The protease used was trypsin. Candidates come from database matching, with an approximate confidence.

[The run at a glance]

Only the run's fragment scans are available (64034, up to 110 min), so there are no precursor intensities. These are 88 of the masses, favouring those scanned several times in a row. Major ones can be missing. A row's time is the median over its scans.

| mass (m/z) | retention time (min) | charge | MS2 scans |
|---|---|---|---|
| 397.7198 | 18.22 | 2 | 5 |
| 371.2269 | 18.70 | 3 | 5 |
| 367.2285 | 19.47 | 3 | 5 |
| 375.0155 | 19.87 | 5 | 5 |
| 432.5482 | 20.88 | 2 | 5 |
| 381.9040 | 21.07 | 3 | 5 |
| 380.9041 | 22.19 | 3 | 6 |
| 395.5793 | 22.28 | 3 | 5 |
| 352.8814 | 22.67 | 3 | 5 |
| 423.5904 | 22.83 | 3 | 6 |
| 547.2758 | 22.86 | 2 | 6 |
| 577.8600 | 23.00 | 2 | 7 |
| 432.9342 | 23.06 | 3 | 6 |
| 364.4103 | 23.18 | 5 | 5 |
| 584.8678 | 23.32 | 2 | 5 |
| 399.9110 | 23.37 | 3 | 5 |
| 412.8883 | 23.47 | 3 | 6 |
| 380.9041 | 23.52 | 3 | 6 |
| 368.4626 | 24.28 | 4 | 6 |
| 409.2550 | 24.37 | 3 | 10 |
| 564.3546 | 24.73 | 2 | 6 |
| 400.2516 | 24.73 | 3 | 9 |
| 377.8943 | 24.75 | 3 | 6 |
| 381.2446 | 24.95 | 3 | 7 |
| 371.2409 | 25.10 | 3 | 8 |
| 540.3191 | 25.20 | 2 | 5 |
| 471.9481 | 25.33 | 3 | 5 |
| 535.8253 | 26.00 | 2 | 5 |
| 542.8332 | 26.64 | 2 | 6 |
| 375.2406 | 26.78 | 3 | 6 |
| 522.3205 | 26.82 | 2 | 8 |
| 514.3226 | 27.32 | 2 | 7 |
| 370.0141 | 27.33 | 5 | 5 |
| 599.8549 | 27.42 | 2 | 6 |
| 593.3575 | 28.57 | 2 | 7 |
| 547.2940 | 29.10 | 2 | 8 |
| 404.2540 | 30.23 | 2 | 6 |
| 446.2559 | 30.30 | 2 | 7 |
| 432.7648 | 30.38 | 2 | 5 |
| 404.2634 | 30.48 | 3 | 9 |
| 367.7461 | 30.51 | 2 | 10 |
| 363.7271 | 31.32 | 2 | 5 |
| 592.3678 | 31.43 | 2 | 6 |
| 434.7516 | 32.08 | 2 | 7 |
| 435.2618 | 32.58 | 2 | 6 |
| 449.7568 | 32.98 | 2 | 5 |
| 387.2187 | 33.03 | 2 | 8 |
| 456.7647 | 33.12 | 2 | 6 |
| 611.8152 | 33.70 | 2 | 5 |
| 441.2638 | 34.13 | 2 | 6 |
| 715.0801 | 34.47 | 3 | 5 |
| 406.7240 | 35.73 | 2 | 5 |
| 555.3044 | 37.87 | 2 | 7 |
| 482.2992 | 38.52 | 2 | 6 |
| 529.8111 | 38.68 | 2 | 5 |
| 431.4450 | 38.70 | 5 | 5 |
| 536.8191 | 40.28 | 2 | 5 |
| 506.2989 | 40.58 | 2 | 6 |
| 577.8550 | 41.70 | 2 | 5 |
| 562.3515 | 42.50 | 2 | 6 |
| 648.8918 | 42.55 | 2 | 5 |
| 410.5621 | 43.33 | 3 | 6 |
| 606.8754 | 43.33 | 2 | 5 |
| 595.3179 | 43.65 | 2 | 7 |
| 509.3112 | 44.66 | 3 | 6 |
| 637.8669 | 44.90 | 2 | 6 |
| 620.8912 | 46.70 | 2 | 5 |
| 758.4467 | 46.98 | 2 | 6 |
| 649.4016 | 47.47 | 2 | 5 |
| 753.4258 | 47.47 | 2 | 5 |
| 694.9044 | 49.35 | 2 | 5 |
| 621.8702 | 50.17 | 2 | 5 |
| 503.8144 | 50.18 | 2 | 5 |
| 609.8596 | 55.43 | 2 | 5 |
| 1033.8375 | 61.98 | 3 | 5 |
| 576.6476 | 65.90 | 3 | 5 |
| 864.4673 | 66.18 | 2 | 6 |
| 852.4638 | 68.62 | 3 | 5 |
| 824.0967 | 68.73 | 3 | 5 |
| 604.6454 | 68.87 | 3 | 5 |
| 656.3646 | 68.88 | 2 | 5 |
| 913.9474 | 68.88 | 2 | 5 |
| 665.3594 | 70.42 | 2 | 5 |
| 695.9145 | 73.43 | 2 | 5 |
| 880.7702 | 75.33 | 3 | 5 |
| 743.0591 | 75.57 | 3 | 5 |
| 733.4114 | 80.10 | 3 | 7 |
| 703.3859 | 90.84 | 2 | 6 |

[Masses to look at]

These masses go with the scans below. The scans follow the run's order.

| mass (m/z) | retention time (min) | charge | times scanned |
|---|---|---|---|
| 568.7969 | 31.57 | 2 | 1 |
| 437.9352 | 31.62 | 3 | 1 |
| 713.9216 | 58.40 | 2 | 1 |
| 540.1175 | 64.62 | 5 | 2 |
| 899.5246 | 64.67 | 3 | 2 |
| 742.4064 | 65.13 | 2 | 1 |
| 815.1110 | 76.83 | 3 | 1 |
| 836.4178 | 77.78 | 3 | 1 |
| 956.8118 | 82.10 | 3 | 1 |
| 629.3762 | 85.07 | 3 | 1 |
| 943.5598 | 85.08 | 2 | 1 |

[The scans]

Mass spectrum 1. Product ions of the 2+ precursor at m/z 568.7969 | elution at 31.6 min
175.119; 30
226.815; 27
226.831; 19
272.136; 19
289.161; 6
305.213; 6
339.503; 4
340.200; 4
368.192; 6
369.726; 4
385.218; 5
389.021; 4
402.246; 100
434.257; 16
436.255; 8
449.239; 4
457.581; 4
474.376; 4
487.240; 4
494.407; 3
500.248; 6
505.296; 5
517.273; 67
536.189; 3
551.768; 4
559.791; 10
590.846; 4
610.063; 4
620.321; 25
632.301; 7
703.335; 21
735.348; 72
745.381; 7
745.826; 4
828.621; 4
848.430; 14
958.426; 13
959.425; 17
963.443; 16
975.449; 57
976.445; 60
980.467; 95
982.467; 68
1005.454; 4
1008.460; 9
Interpretation: [+304.2071]-EADDLNR
Probability: 0.99
Ion assignments:
175.119; 30 y1
226.815; 27 ?
226.831; 19 ?
272.136; 19 y2-NH3
289.161; 6 y2
305.213; 6 cleaved tag
339.503; 4 ?
340.200; 4 ?
368.192; 6 ?
369.726; 4 ?
385.218; 5 y3-NH3
389.021; 4 ?
402.246; 100 y3
434.257; 16 b1
436.255; 8 ?
449.239; 4 ?
457.581; 4 ?
474.376; 4 ?
487.240; 4 ?
494.407; 3 ?
500.248; 6 y4-NH3
505.296; 5 b2
517.273; 67 y4
536.189; 3 ?
551.768; 4 ?
559.791; 10 p-H2O 2+
590.846; 4 ?
610.063; 4 ?
620.321; 25 b3
632.301; 7 y5
703.335; 21 y6
735.348; 72 b4
745.381; 7 ?
745.826; 4 ?
828.621; 4 ?
848.430; 14 b5
958.426; 13 ?
959.425; 17 ?
963.443; 16 ?
975.449; 57 ?
976.445; 60 ?
980.467; 95 ?
982.467; 68 ?
1005.454; 4 ?
1008.460; 9 ?

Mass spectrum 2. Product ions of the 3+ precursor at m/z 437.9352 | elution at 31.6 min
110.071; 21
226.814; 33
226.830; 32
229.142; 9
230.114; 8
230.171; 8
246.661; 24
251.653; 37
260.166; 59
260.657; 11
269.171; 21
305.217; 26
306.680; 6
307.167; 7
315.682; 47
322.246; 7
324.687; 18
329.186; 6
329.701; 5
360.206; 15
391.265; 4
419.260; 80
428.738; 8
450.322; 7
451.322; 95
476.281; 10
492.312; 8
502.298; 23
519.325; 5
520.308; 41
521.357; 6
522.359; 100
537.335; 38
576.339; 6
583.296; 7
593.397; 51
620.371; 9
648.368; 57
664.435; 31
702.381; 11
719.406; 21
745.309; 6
Interpretation: [+304.2071]-NTQAAAK[+304.2071]
Probability: 0.99
Ion assignments:
110.071; 21 ?
226.814; 33 ?
226.830; 32 ?
229.142; 9 ?
230.114; 8 int. TQ
230.171; 8 ?
246.661; 24 ?
251.653; 37 ?
260.166; 59 ?
260.657; 11 ?
269.171; 21 ?
305.217; 26 cleaved tag
306.680; 6 ?
307.167; 7 ?
315.682; 47 ?
322.246; 7 ?
324.687; 18 ?
329.186; 6 ?
329.701; 5 ?
360.206; 15 ?
391.265; 4 a1
419.260; 80 b1
428.738; 8 ?
450.322; 7 ?
451.322; 95 y1
476.281; 10 ?
492.312; 8 a2
502.298; 23 b2-H2O
519.325; 5 ?
520.308; 41 b2
521.357; 6 ?
522.359; 100 y2
537.335; 38 ?
576.339; 6 ?
583.296; 7 ?
593.397; 51 y3
620.371; 9 a3
648.368; 57 b3
664.435; 31 y4
702.381; 11 b4-NH3
719.406; 21 b4
745.309; 6 ?

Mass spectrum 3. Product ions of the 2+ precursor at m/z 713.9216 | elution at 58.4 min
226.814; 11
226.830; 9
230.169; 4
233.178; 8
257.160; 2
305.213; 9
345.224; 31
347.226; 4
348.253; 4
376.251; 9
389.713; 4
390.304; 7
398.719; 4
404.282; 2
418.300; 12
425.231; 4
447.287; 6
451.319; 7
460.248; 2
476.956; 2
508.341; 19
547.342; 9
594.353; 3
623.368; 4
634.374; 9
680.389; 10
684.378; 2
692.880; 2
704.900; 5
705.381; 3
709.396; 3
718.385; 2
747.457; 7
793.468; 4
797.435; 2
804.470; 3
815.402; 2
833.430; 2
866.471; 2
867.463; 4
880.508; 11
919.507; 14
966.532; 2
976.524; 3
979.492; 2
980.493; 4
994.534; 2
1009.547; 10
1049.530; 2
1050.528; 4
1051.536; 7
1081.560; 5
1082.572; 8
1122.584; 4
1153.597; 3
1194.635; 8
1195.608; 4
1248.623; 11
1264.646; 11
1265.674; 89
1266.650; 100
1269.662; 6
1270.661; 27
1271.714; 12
Interpretation: [+304.2071]-IESLGDGK[+304.2071]
Probability: 0.99
Ion assignments:
226.814; 11 ?
226.830; 9 ?
230.169; 4 ?
233.178; 8 ?
257.160; 2 ?
305.213; 9 cleaved tag
345.224; 31 ?
347.226; 4 ?
348.253; 4 ?
376.251; 9 ?
389.713; 4 ?
390.304; 7 a1
398.719; 4 ?
404.282; 2 ?
418.300; 12 b1
425.231; 4 ?
447.287; 6 ?
451.319; 7 y1
460.248; 2 ?
476.956; 2 ?
508.341; 19 y2
547.342; 9 b2
594.353; 3 ?
623.368; 4 y3
634.374; 9 b3
680.389; 10 y4
684.378; 2 ?
692.880; 2 ?
704.900; 5 ?
705.381; 3 ?
709.396; 3 ?
718.385; 2 ?
747.457; 7 b4
793.468; 4 y5
797.435; 2 ?
804.470; 3 b5
815.402; 2 ?
833.430; 2 ?
866.471; 2 ?
867.463; 4 ?
880.508; 11 y6
919.507; 14 b6
966.532; 2 ?
976.524; 3 b7
979.492; 2 ?
980.493; 4 ?
994.534; 2 ?
1009.547; 10 y7
1049.530; 2 ?
1050.528; 4 ?
1051.536; 7 ?
1081.560; 5 ?
1082.572; 8 ?
1122.584; 4 ?
1153.597; 3 ?
1194.635; 8 ?
1195.608; 4 ?
1248.623; 11 ?
1264.646; 11 ?
1265.674; 89 ?
1266.650; 100 ?
1269.662; 6 ?
1270.661; 27 ?
1271.714; 12 ?
Likely also present: [+304.2071]-AAFNSAVDAVR [z=2] - y3 345.224, b2 447.287, y4 460.248, b3 594.353, b6 866.471, y10 1049.530

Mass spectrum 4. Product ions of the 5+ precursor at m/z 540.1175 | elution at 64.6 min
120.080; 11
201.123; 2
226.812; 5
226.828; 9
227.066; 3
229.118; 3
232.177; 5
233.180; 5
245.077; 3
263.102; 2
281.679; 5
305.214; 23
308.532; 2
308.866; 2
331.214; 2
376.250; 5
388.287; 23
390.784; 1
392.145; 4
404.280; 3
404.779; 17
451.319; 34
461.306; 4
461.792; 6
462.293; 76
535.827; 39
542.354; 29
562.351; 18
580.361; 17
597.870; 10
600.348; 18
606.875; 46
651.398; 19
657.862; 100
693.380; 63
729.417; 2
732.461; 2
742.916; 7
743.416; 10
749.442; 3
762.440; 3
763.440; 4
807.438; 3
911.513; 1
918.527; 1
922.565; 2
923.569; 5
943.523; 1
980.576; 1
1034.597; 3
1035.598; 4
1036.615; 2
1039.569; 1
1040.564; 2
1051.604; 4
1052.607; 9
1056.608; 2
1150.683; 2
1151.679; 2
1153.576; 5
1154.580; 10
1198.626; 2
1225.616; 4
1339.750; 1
Interpretation: [+304.2071]-AK[+304.2071]DFEDAVEK[+304.2071]AEK[+304.2071]
Probability: 0.99
Ion assignments:
120.080; 11 immonium F
201.123; 2 int. VE-CO
226.812; 5 ?
226.828; 9 ?
227.066; 3 int. ED-H2O
229.118; 3 int. VE
232.177; 5 ?
233.180; 5 ?
245.077; 3 int. ED
263.102; 2 int. DF
281.679; 5 y2-H2O 2+
305.214; 23 cleaved tag
308.532; 2 ?
308.866; 2 ?
331.214; 2 ?
376.250; 5 b1
388.287; 23 ?
390.784; 1 ?
392.145; 4 int. DFE
404.280; 3 ?
404.779; 17 b2 2+
451.319; 34 y1
461.306; 4 ?
461.792; 6 ?
462.293; 76 b3 2+
535.827; 39 b4 2+
542.354; 29 y4 2+
562.351; 18 y2-H2O
580.361; 17 y2
597.870; 10 y5-H2O 2+
600.348; 18 b5 2+
606.875; 46 y5 2+
651.398; 19 y3
657.862; 100 b6 2+
693.380; 63 b7 2+
729.417; 2 ?
732.461; 2 int. AVEK[+304.2071]
742.916; 7 b8 2+
743.416; 10 b8 2+ isotope
749.442; 3 y8 2+
762.440; 3 ?
763.440; 4 ?
807.438; 3 b9 2+
911.513; 1 ?
918.527; 1 ?
922.565; 2 ?
923.569; 5 ?
943.523; 1 ?
980.576; 1 ?
1034.597; 3 ?
1035.598; 4 ?
1036.615; 2 ?
1039.569; 1 ?
1040.564; 2 ?
1051.604; 4 ?
1052.607; 9 ?
1056.608; 2 ?
1150.683; 2 ?
1151.679; 2 ?
1153.576; 5 ?
1154.580; 10 ?
1198.626; 2 ?
1225.616; 4 ?
1339.750; 1 ?

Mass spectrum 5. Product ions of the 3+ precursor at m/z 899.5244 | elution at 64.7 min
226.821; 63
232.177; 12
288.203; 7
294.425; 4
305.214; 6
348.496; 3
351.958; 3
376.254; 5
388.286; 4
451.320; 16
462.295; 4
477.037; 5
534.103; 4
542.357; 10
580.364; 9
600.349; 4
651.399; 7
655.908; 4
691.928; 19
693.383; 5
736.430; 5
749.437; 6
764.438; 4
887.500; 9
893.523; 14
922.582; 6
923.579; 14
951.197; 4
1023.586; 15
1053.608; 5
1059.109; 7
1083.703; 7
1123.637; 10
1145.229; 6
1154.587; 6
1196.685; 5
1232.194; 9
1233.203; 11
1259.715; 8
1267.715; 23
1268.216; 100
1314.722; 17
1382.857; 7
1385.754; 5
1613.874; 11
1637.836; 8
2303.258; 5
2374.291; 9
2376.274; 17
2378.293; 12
The same neutral mass as scan 4, at another charge and at about the same time. Recurring here: that scan's b3 2+, b5 2+, b7 2+, y1, y2, y3, y4 2+ and y8 2+.
Interpretation: [+304.2071]-AK[+304.2071]DFEDAVEK[+304.2071]AEK[+304.2071]
Probability: 0.99
Ion assignments:
226.821; 63 ?
232.177; 12 ?
288.203; 7 ?
294.425; 4 ?
305.214; 6 cleaved tag
348.496; 3 ?
351.958; 3 ?
376.254; 5 b1
388.286; 4 ?
451.320; 16 y1
462.295; 4 b3 2+
477.037; 5 ?
534.103; 4 ?
542.357; 10 y4 2+
580.364; 9 y2
600.349; 4 b5 2+
651.399; 7 y3
655.908; 4 ?
691.928; 19 y7 2+
693.383; 5 b7 2+
736.430; 5 ?
749.437; 6 y8 2+
764.438; 4 ?
887.500; 9 y10 2+
893.523; 14 p-H2O 3+
922.582; 6 ?
923.579; 14 b3
951.197; 4 ?
1023.586; 15 b10 2+
1053.608; 5 b4-NH3
1059.109; 7 b11 2+
1083.703; 7 y4
1123.637; 10 b12 2+
1145.229; 6 ?
1154.587; 6 ?
1196.685; 5 ?
1232.194; 9 ?
1233.203; 11 ?
1259.715; 8 ?
1267.715; 23 ?
1268.216; 100 ?
1314.722; 17 b6
1382.857; 7 y7
1385.754; 5 b7
1613.874; 11 b9
1637.836; 8 ?
2303.258; 5 ?
2374.291; 9 ?
2376.274; 17 ?
2378.293; 12 ?

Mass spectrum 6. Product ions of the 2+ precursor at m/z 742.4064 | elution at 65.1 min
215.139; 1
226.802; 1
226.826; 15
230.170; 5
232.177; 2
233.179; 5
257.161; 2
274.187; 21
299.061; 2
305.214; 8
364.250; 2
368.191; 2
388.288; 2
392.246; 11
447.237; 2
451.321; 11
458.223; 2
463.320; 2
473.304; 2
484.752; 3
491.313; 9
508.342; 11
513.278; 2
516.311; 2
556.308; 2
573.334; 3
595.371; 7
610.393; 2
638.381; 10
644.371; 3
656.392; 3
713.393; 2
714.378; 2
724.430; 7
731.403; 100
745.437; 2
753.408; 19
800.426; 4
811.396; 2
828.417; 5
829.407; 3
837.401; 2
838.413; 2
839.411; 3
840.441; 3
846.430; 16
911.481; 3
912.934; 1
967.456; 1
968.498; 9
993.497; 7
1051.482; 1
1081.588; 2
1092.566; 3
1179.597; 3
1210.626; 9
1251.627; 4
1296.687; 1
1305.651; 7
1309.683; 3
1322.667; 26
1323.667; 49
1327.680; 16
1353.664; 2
Interpretation: [+304.2071]-SVFN[+0.9840]SAGLEVR
Probability: 0.99
Ion assignments:
215.139; 1 ?
226.802; 1 ?
226.826; 15 ?
230.170; 5 ?
232.177; 2 ?
233.179; 5 ?
257.161; 2 y2-NH3
274.187; 21 y2
299.061; 2 ?
305.214; 8 cleaved tag
364.250; 2 a1
368.191; 2 ?
388.288; 2 ?
392.246; 11 b1
447.237; 2 ?
451.321; 11 ?
458.223; 2 ?
463.320; 2 a2
473.304; 2 b2-H2O
484.752; 3 ?
491.313; 9 b2
508.342; 11 ?
513.278; 2 ?
516.311; 2 y4
556.308; 2 y5-NH3
573.334; 3 y5
595.371; 7 ?
610.393; 2 a3
638.381; 10 b3
644.371; 3 y6
656.392; 3 ?
713.393; 2 y7-H2O
714.378; 2 y7-NH3
724.430; 7 ?
731.403; 100 y7
745.437; 2 ?
753.408; 19 b4
800.426; 4 ?
811.396; 2 ?
828.417; 5 y8-H2O
829.407; 3 y8-NH3
837.401; 2 ?
838.413; 2 ?
839.411; 3 ?
840.441; 3 b5
846.430; 16 y8
911.481; 3 b6
912.934; 1 ?
967.456; 1 ?
968.498; 9 b7
993.497; 7 y9
1051.482; 1 ?
1081.588; 2 b8
1092.566; 3 y10
1179.597; 3 ?
1210.626; 9 b9
1251.627; 4 ?
1296.687; 1 ?
1305.651; 7 ?
1309.683; 3 b10
1322.667; 26 ?
1323.667; 49 ?
1327.680; 16 ?
1353.664; 2 ?

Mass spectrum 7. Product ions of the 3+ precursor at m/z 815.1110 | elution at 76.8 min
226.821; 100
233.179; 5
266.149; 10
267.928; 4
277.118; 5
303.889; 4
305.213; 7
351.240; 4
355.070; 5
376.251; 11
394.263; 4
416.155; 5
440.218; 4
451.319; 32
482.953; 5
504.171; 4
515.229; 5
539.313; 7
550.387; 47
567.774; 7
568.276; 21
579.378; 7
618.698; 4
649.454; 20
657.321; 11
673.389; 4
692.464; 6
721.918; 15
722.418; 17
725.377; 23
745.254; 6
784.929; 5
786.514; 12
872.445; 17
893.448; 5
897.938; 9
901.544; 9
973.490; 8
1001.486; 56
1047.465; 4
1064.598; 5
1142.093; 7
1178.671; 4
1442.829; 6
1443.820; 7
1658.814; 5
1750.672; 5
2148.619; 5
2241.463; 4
Interpretation: [+304.2071]-AYGEFEPPALYDHVVK[+304.2071]
Probability: 0.99
Ion assignments:
226.821; 100 ?
233.179; 5 ?
266.149; 10 int. PPA
267.928; 4 ?
277.118; 5 int. EF
303.889; 4 ?
305.213; 7 cleaved tag
351.240; 4 ?
355.070; 5 ?
376.251; 11 b1
394.263; 4 ?
416.155; 5 int. YDH
440.218; 4 ?
451.319; 32 y1
482.953; 5 ?
504.171; 4 ?
515.229; 5 ?
539.313; 7 b2
550.387; 47 y2
567.774; 7 ?
568.276; 21 ?
579.378; 7 ?
618.698; 4 ?
649.454; 20 y3
657.321; 11 int. PPALYD
673.389; 4 y9 2+
692.464; 6 ?
721.918; 15 y10 2+
722.418; 17 y10 2+ isotope
725.377; 23 b4
745.254; 6 ?
784.929; 5 ?
786.514; 12 y4
872.445; 17 b5
893.448; 5 ?
897.938; 9 b13 2+
901.544; 9 y5
973.490; 8 a6
1001.486; 56 b6
1047.465; 4 ?
1064.598; 5 y6
1142.093; 7 ?
1178.671; 4 ?
1442.829; 6 y10
1443.820; 7 y10 isotope
1658.814; 5 ?
1750.672; 5 ?
2148.619; 5 ?
2241.463; 4 ?

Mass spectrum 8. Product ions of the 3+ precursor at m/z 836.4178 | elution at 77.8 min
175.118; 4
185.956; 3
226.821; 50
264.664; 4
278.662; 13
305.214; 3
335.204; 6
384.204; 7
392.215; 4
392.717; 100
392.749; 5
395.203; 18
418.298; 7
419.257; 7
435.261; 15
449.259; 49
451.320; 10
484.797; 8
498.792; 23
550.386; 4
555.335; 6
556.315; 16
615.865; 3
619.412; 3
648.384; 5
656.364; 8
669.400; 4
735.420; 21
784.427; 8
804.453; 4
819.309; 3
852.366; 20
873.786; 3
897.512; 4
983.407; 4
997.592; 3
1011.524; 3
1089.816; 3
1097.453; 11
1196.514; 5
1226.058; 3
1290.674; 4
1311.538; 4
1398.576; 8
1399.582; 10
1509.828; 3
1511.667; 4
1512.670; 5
Interpretation: [+304.2071]-NHIDIVLSDVNMPNMDGYR
Probability: 0.99
Ion assignments:
175.118; 4 y1
185.956; 3 ?
226.821; 50 ?
264.664; 4 ?
278.662; 13 b2 2+
305.214; 3 cleaved tag
335.204; 6 b3 2+
384.204; 7 b4-NH3 2+
392.215; 4 ?
392.717; 100 b4 2+
392.749; 5 ?
395.203; 18 y3
418.298; 7 ?
419.257; 7 b1
435.261; 15 ?
449.259; 49 b5 2+
451.320; 10 ?
484.797; 8 ?
498.792; 23 b6 2+
550.386; 4 ?
555.335; 6 b7 2+
556.315; 16 b2
615.865; 3 ?
619.412; 3 ?
648.384; 5 ?
656.364; 8 b9 2+
669.400; 4 b3
735.420; 21 ?
784.427; 8 b4
804.453; 4 ?
819.309; 3 ?
852.366; 20 y7
873.786; 3 ?
897.512; 4 b5
983.407; 4 y8
997.592; 3 ?
1011.524; 3 ?
1089.816; 3 ?
1097.453; 11 y9
1196.514; 5 y10
1226.058; 3 ?
1290.674; 4 ?
1311.538; 4 y11
1398.576; 8 y12
1399.582; 10 y12 isotope
1509.828; 3 ?
1511.667; 4 y13
1512.670; 5 y13 isotope

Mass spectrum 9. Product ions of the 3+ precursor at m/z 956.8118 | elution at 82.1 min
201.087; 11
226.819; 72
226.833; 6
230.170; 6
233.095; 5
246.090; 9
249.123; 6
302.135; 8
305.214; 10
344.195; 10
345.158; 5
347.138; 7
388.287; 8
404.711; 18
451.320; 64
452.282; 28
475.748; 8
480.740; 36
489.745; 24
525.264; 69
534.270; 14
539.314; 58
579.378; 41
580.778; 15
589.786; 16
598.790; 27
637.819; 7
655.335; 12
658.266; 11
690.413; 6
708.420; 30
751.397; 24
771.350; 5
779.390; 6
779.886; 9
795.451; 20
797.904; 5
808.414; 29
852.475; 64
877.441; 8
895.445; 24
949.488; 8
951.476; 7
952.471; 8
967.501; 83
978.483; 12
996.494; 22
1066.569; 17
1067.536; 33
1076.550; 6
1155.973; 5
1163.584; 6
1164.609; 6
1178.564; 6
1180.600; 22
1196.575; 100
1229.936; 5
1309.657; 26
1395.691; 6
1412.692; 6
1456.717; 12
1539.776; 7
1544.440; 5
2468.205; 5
Interpretation: [+304.2071]-FSPN[+0.9840]GSTAEIFTMNVDGSEQK[+304.2071]
Probability: 0.95
Ion assignments:
201.087; 11 int. AE
226.819; 72 ?
226.833; 6 ?
230.170; 6 ?
233.095; 5 int. TM
246.090; 9 int. MN
249.123; 6 int. FT
302.135; 8 int. TAE
305.214; 10 cleaved tag
344.195; 10 ?
345.158; 5 int. MNV
347.138; 7 int. TMN
388.287; 8 ?
404.711; 18 ?
451.320; 64 y1
452.282; 28 b1
475.748; 8 ?
480.740; 36 ?
489.745; 24 ?
525.264; 69 ?
534.270; 14 ?
539.314; 58 b2
579.378; 41 y2
580.778; 15 ?
589.786; 16 ?
598.790; 27 ?
637.819; 7 ?
655.335; 12 ?
658.266; 11 ?
690.413; 6 y3-H2O
708.420; 30 y3
751.397; 24 b4
771.350; 5 ?
779.390; 6 ?
779.886; 9 ?
795.451; 20 y4
797.904; 5 ?
808.414; 29 b5
852.475; 64 y5
877.441; 8 b6-H2O
895.445; 24 b6
949.488; 8 y6-H2O
951.476; 7 ?
952.471; 8 ?
967.501; 83 y6
978.483; 12 b7-H2O
996.494; 22 b7
1066.569; 17 y7
1067.536; 33 b8
1076.550; 6 ?
1155.973; 5 ?
1163.584; 6 y8-NH3
1164.609; 6 ?
1178.564; 6 b9-H2O
1180.600; 22 ?
1196.575; 100 b9
1229.936; 5 ?
1309.657; 26 b10
1395.691; 6 ?
1412.692; 6 y10
1456.717; 12 b11
1539.776; 7 b12-H2O
1544.440; 5 ?
2468.205; 5 ?

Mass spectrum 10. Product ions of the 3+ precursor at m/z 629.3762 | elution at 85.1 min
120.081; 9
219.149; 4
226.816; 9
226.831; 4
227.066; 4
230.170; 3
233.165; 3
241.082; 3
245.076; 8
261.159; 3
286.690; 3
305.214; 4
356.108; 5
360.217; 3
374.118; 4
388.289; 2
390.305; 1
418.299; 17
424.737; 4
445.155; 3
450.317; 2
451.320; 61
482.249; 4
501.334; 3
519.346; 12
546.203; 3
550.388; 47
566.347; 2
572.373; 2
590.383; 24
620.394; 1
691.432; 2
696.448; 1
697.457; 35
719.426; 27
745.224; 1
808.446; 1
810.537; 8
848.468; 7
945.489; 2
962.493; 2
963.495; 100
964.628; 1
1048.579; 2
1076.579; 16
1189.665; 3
Interpretation: [+304.2071]-ITAEEDILFVK[+304.2071]
Probability: 0.85
Next best: [+304.2071]-LTAEEDILFVK[+304.2071] (confidence 0.10)
I/L variants: identical fragment masses.
Ion assignments under the best match:
120.081; 9 immonium F
219.149; 4 ?
226.816; 9 ?
226.831; 4 ?
227.066; 4 int. ED-H2O
230.170; 3 ?
233.165; 3 int. LF-CO
241.082; 3 ?
245.076; 8 int. ED
261.159; 3 int. LF
286.690; 3 ?
305.214; 4 cleaved tag
356.108; 5 int. EED-H2O
360.217; 3 ?
374.118; 4 int. EED
388.289; 2 ?
390.305; 1 a1
418.299; 17 b1
424.737; 4 ?
445.155; 3 int. AEED
450.317; 2 ?
451.320; 61 y1
482.249; 4 ?
501.334; 3 b2-H2O
519.346; 12 b2
546.203; 3 ?
550.388; 47 y2
566.347; 2 ?
572.373; 2 b3-H2O
590.383; 24 b3
620.394; 1 ?
691.432; 2 a4
696.448; 1 ?
697.457; 35 y3
719.426; 27 b4
745.224; 1 ?
808.446; 1 ?
810.537; 8 y4
848.468; 7 b5
945.489; 2 b6-H2O
962.493; 2 ?
963.495; 100 b6
964.628; 1 ?
1048.579; 2 a7
1076.579; 16 b7
1189.665; 3 b8

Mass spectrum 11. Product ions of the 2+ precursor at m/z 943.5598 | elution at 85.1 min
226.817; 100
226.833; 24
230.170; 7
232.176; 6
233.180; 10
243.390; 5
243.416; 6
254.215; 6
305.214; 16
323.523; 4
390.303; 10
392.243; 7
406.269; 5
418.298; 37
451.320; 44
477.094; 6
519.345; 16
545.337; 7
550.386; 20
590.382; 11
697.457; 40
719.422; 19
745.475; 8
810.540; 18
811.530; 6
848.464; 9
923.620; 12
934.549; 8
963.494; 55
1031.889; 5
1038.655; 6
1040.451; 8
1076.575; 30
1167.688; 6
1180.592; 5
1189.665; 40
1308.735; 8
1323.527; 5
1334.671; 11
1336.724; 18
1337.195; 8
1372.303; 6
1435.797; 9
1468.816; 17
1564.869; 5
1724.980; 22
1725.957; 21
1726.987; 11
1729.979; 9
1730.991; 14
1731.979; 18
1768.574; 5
The same neutral mass as scan 10, at another charge and at about the same time. Recurring here: that scan's b5, b6, b7, b8, y1, y2, y3 and y4.
Interpretation: [+304.2071]-ITAEEDILFVK[+304.2071]
Probability: 0.60
Next best: [+304.2071]-LTAEEDILFVK[+304.2071] (confidence 0.35)
I/L variants: identical fragment masses.
Ion assignments under the best match:
226.817; 100 ?
226.833; 24 ?
230.170; 7 ?
232.176; 6 ?
233.180; 10 ?
243.390; 5 ?
243.416; 6 ?
254.215; 6 ?
305.214; 16 cleaved tag
323.523; 4 ?
390.303; 10 a1
392.243; 7 ?
406.269; 5 ?
418.298; 37 b1
451.320; 44 y1
477.094; 6 ?
519.345; 16 b2
545.337; 7 ?
550.386; 20 y2
590.382; 11 b3
697.457; 40 y3
719.422; 19 b4
745.475; 8 ?
810.540; 18 y4
811.530; 6 ?
848.464; 9 b5
923.620; 12 y5
934.549; 8 p-H2O 2+
963.494; 55 b6
1031.889; 5 ?
1038.655; 6 y6
1040.451; 8 ?
1076.575; 30 b7
1167.688; 6 y7
1180.592; 5 ?
1189.665; 40 b8
1308.735; 8 a9
1323.527; 5 ?
1334.671; 11 ?
1336.724; 18 b9
1337.195; 8 ?
1372.303; 6 ?
1435.797; 9 b10
1468.816; 17 y10
1564.869; 5 ?
1724.980; 22 ?
1725.957; 21 ?
1726.987; 11 ?
1729.979; 9 ?
1730.991; 14 ?
1731.979; 18 ?
1768.574; 5 ?

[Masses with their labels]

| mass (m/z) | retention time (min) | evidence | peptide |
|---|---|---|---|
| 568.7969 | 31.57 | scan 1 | [+304.2071]-EADDLNR |
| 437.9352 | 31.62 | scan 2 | [+304.2071]-NTQAAAK[+304.2071] |
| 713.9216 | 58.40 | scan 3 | [+304.2071]-IESLGDGK[+304.2071] |
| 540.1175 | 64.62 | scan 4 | [+304.2071]-AK[+304.2071]DFEDAVEK[+304.2071]AEK[+304.2071] |
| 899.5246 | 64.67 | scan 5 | [+304.2071]-AK[+304.2071]DFEDAVEK[+304.2071]AEK[+304.2071] |
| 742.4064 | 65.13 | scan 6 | [+304.2071]-SVFN[+0.9840]SAGLEVR |
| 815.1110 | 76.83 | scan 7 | [+304.2071]-AYGEFEPPALYDHVVK[+304.2071] |
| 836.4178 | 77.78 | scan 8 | [+304.2071]-NHIDIVLSDVNMPNMDGYR |
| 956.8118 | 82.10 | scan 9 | [+304.2071]-FSPN[+0.9840]GSTAEIFTMNVDGSEQK[+304.2071] |
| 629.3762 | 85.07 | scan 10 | [+304.2071]-ITAEEDILFVK[+304.2071] |
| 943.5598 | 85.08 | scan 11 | [+304.2071]-ITAEEDILFVK[+304.2071] (I or L uncertain) |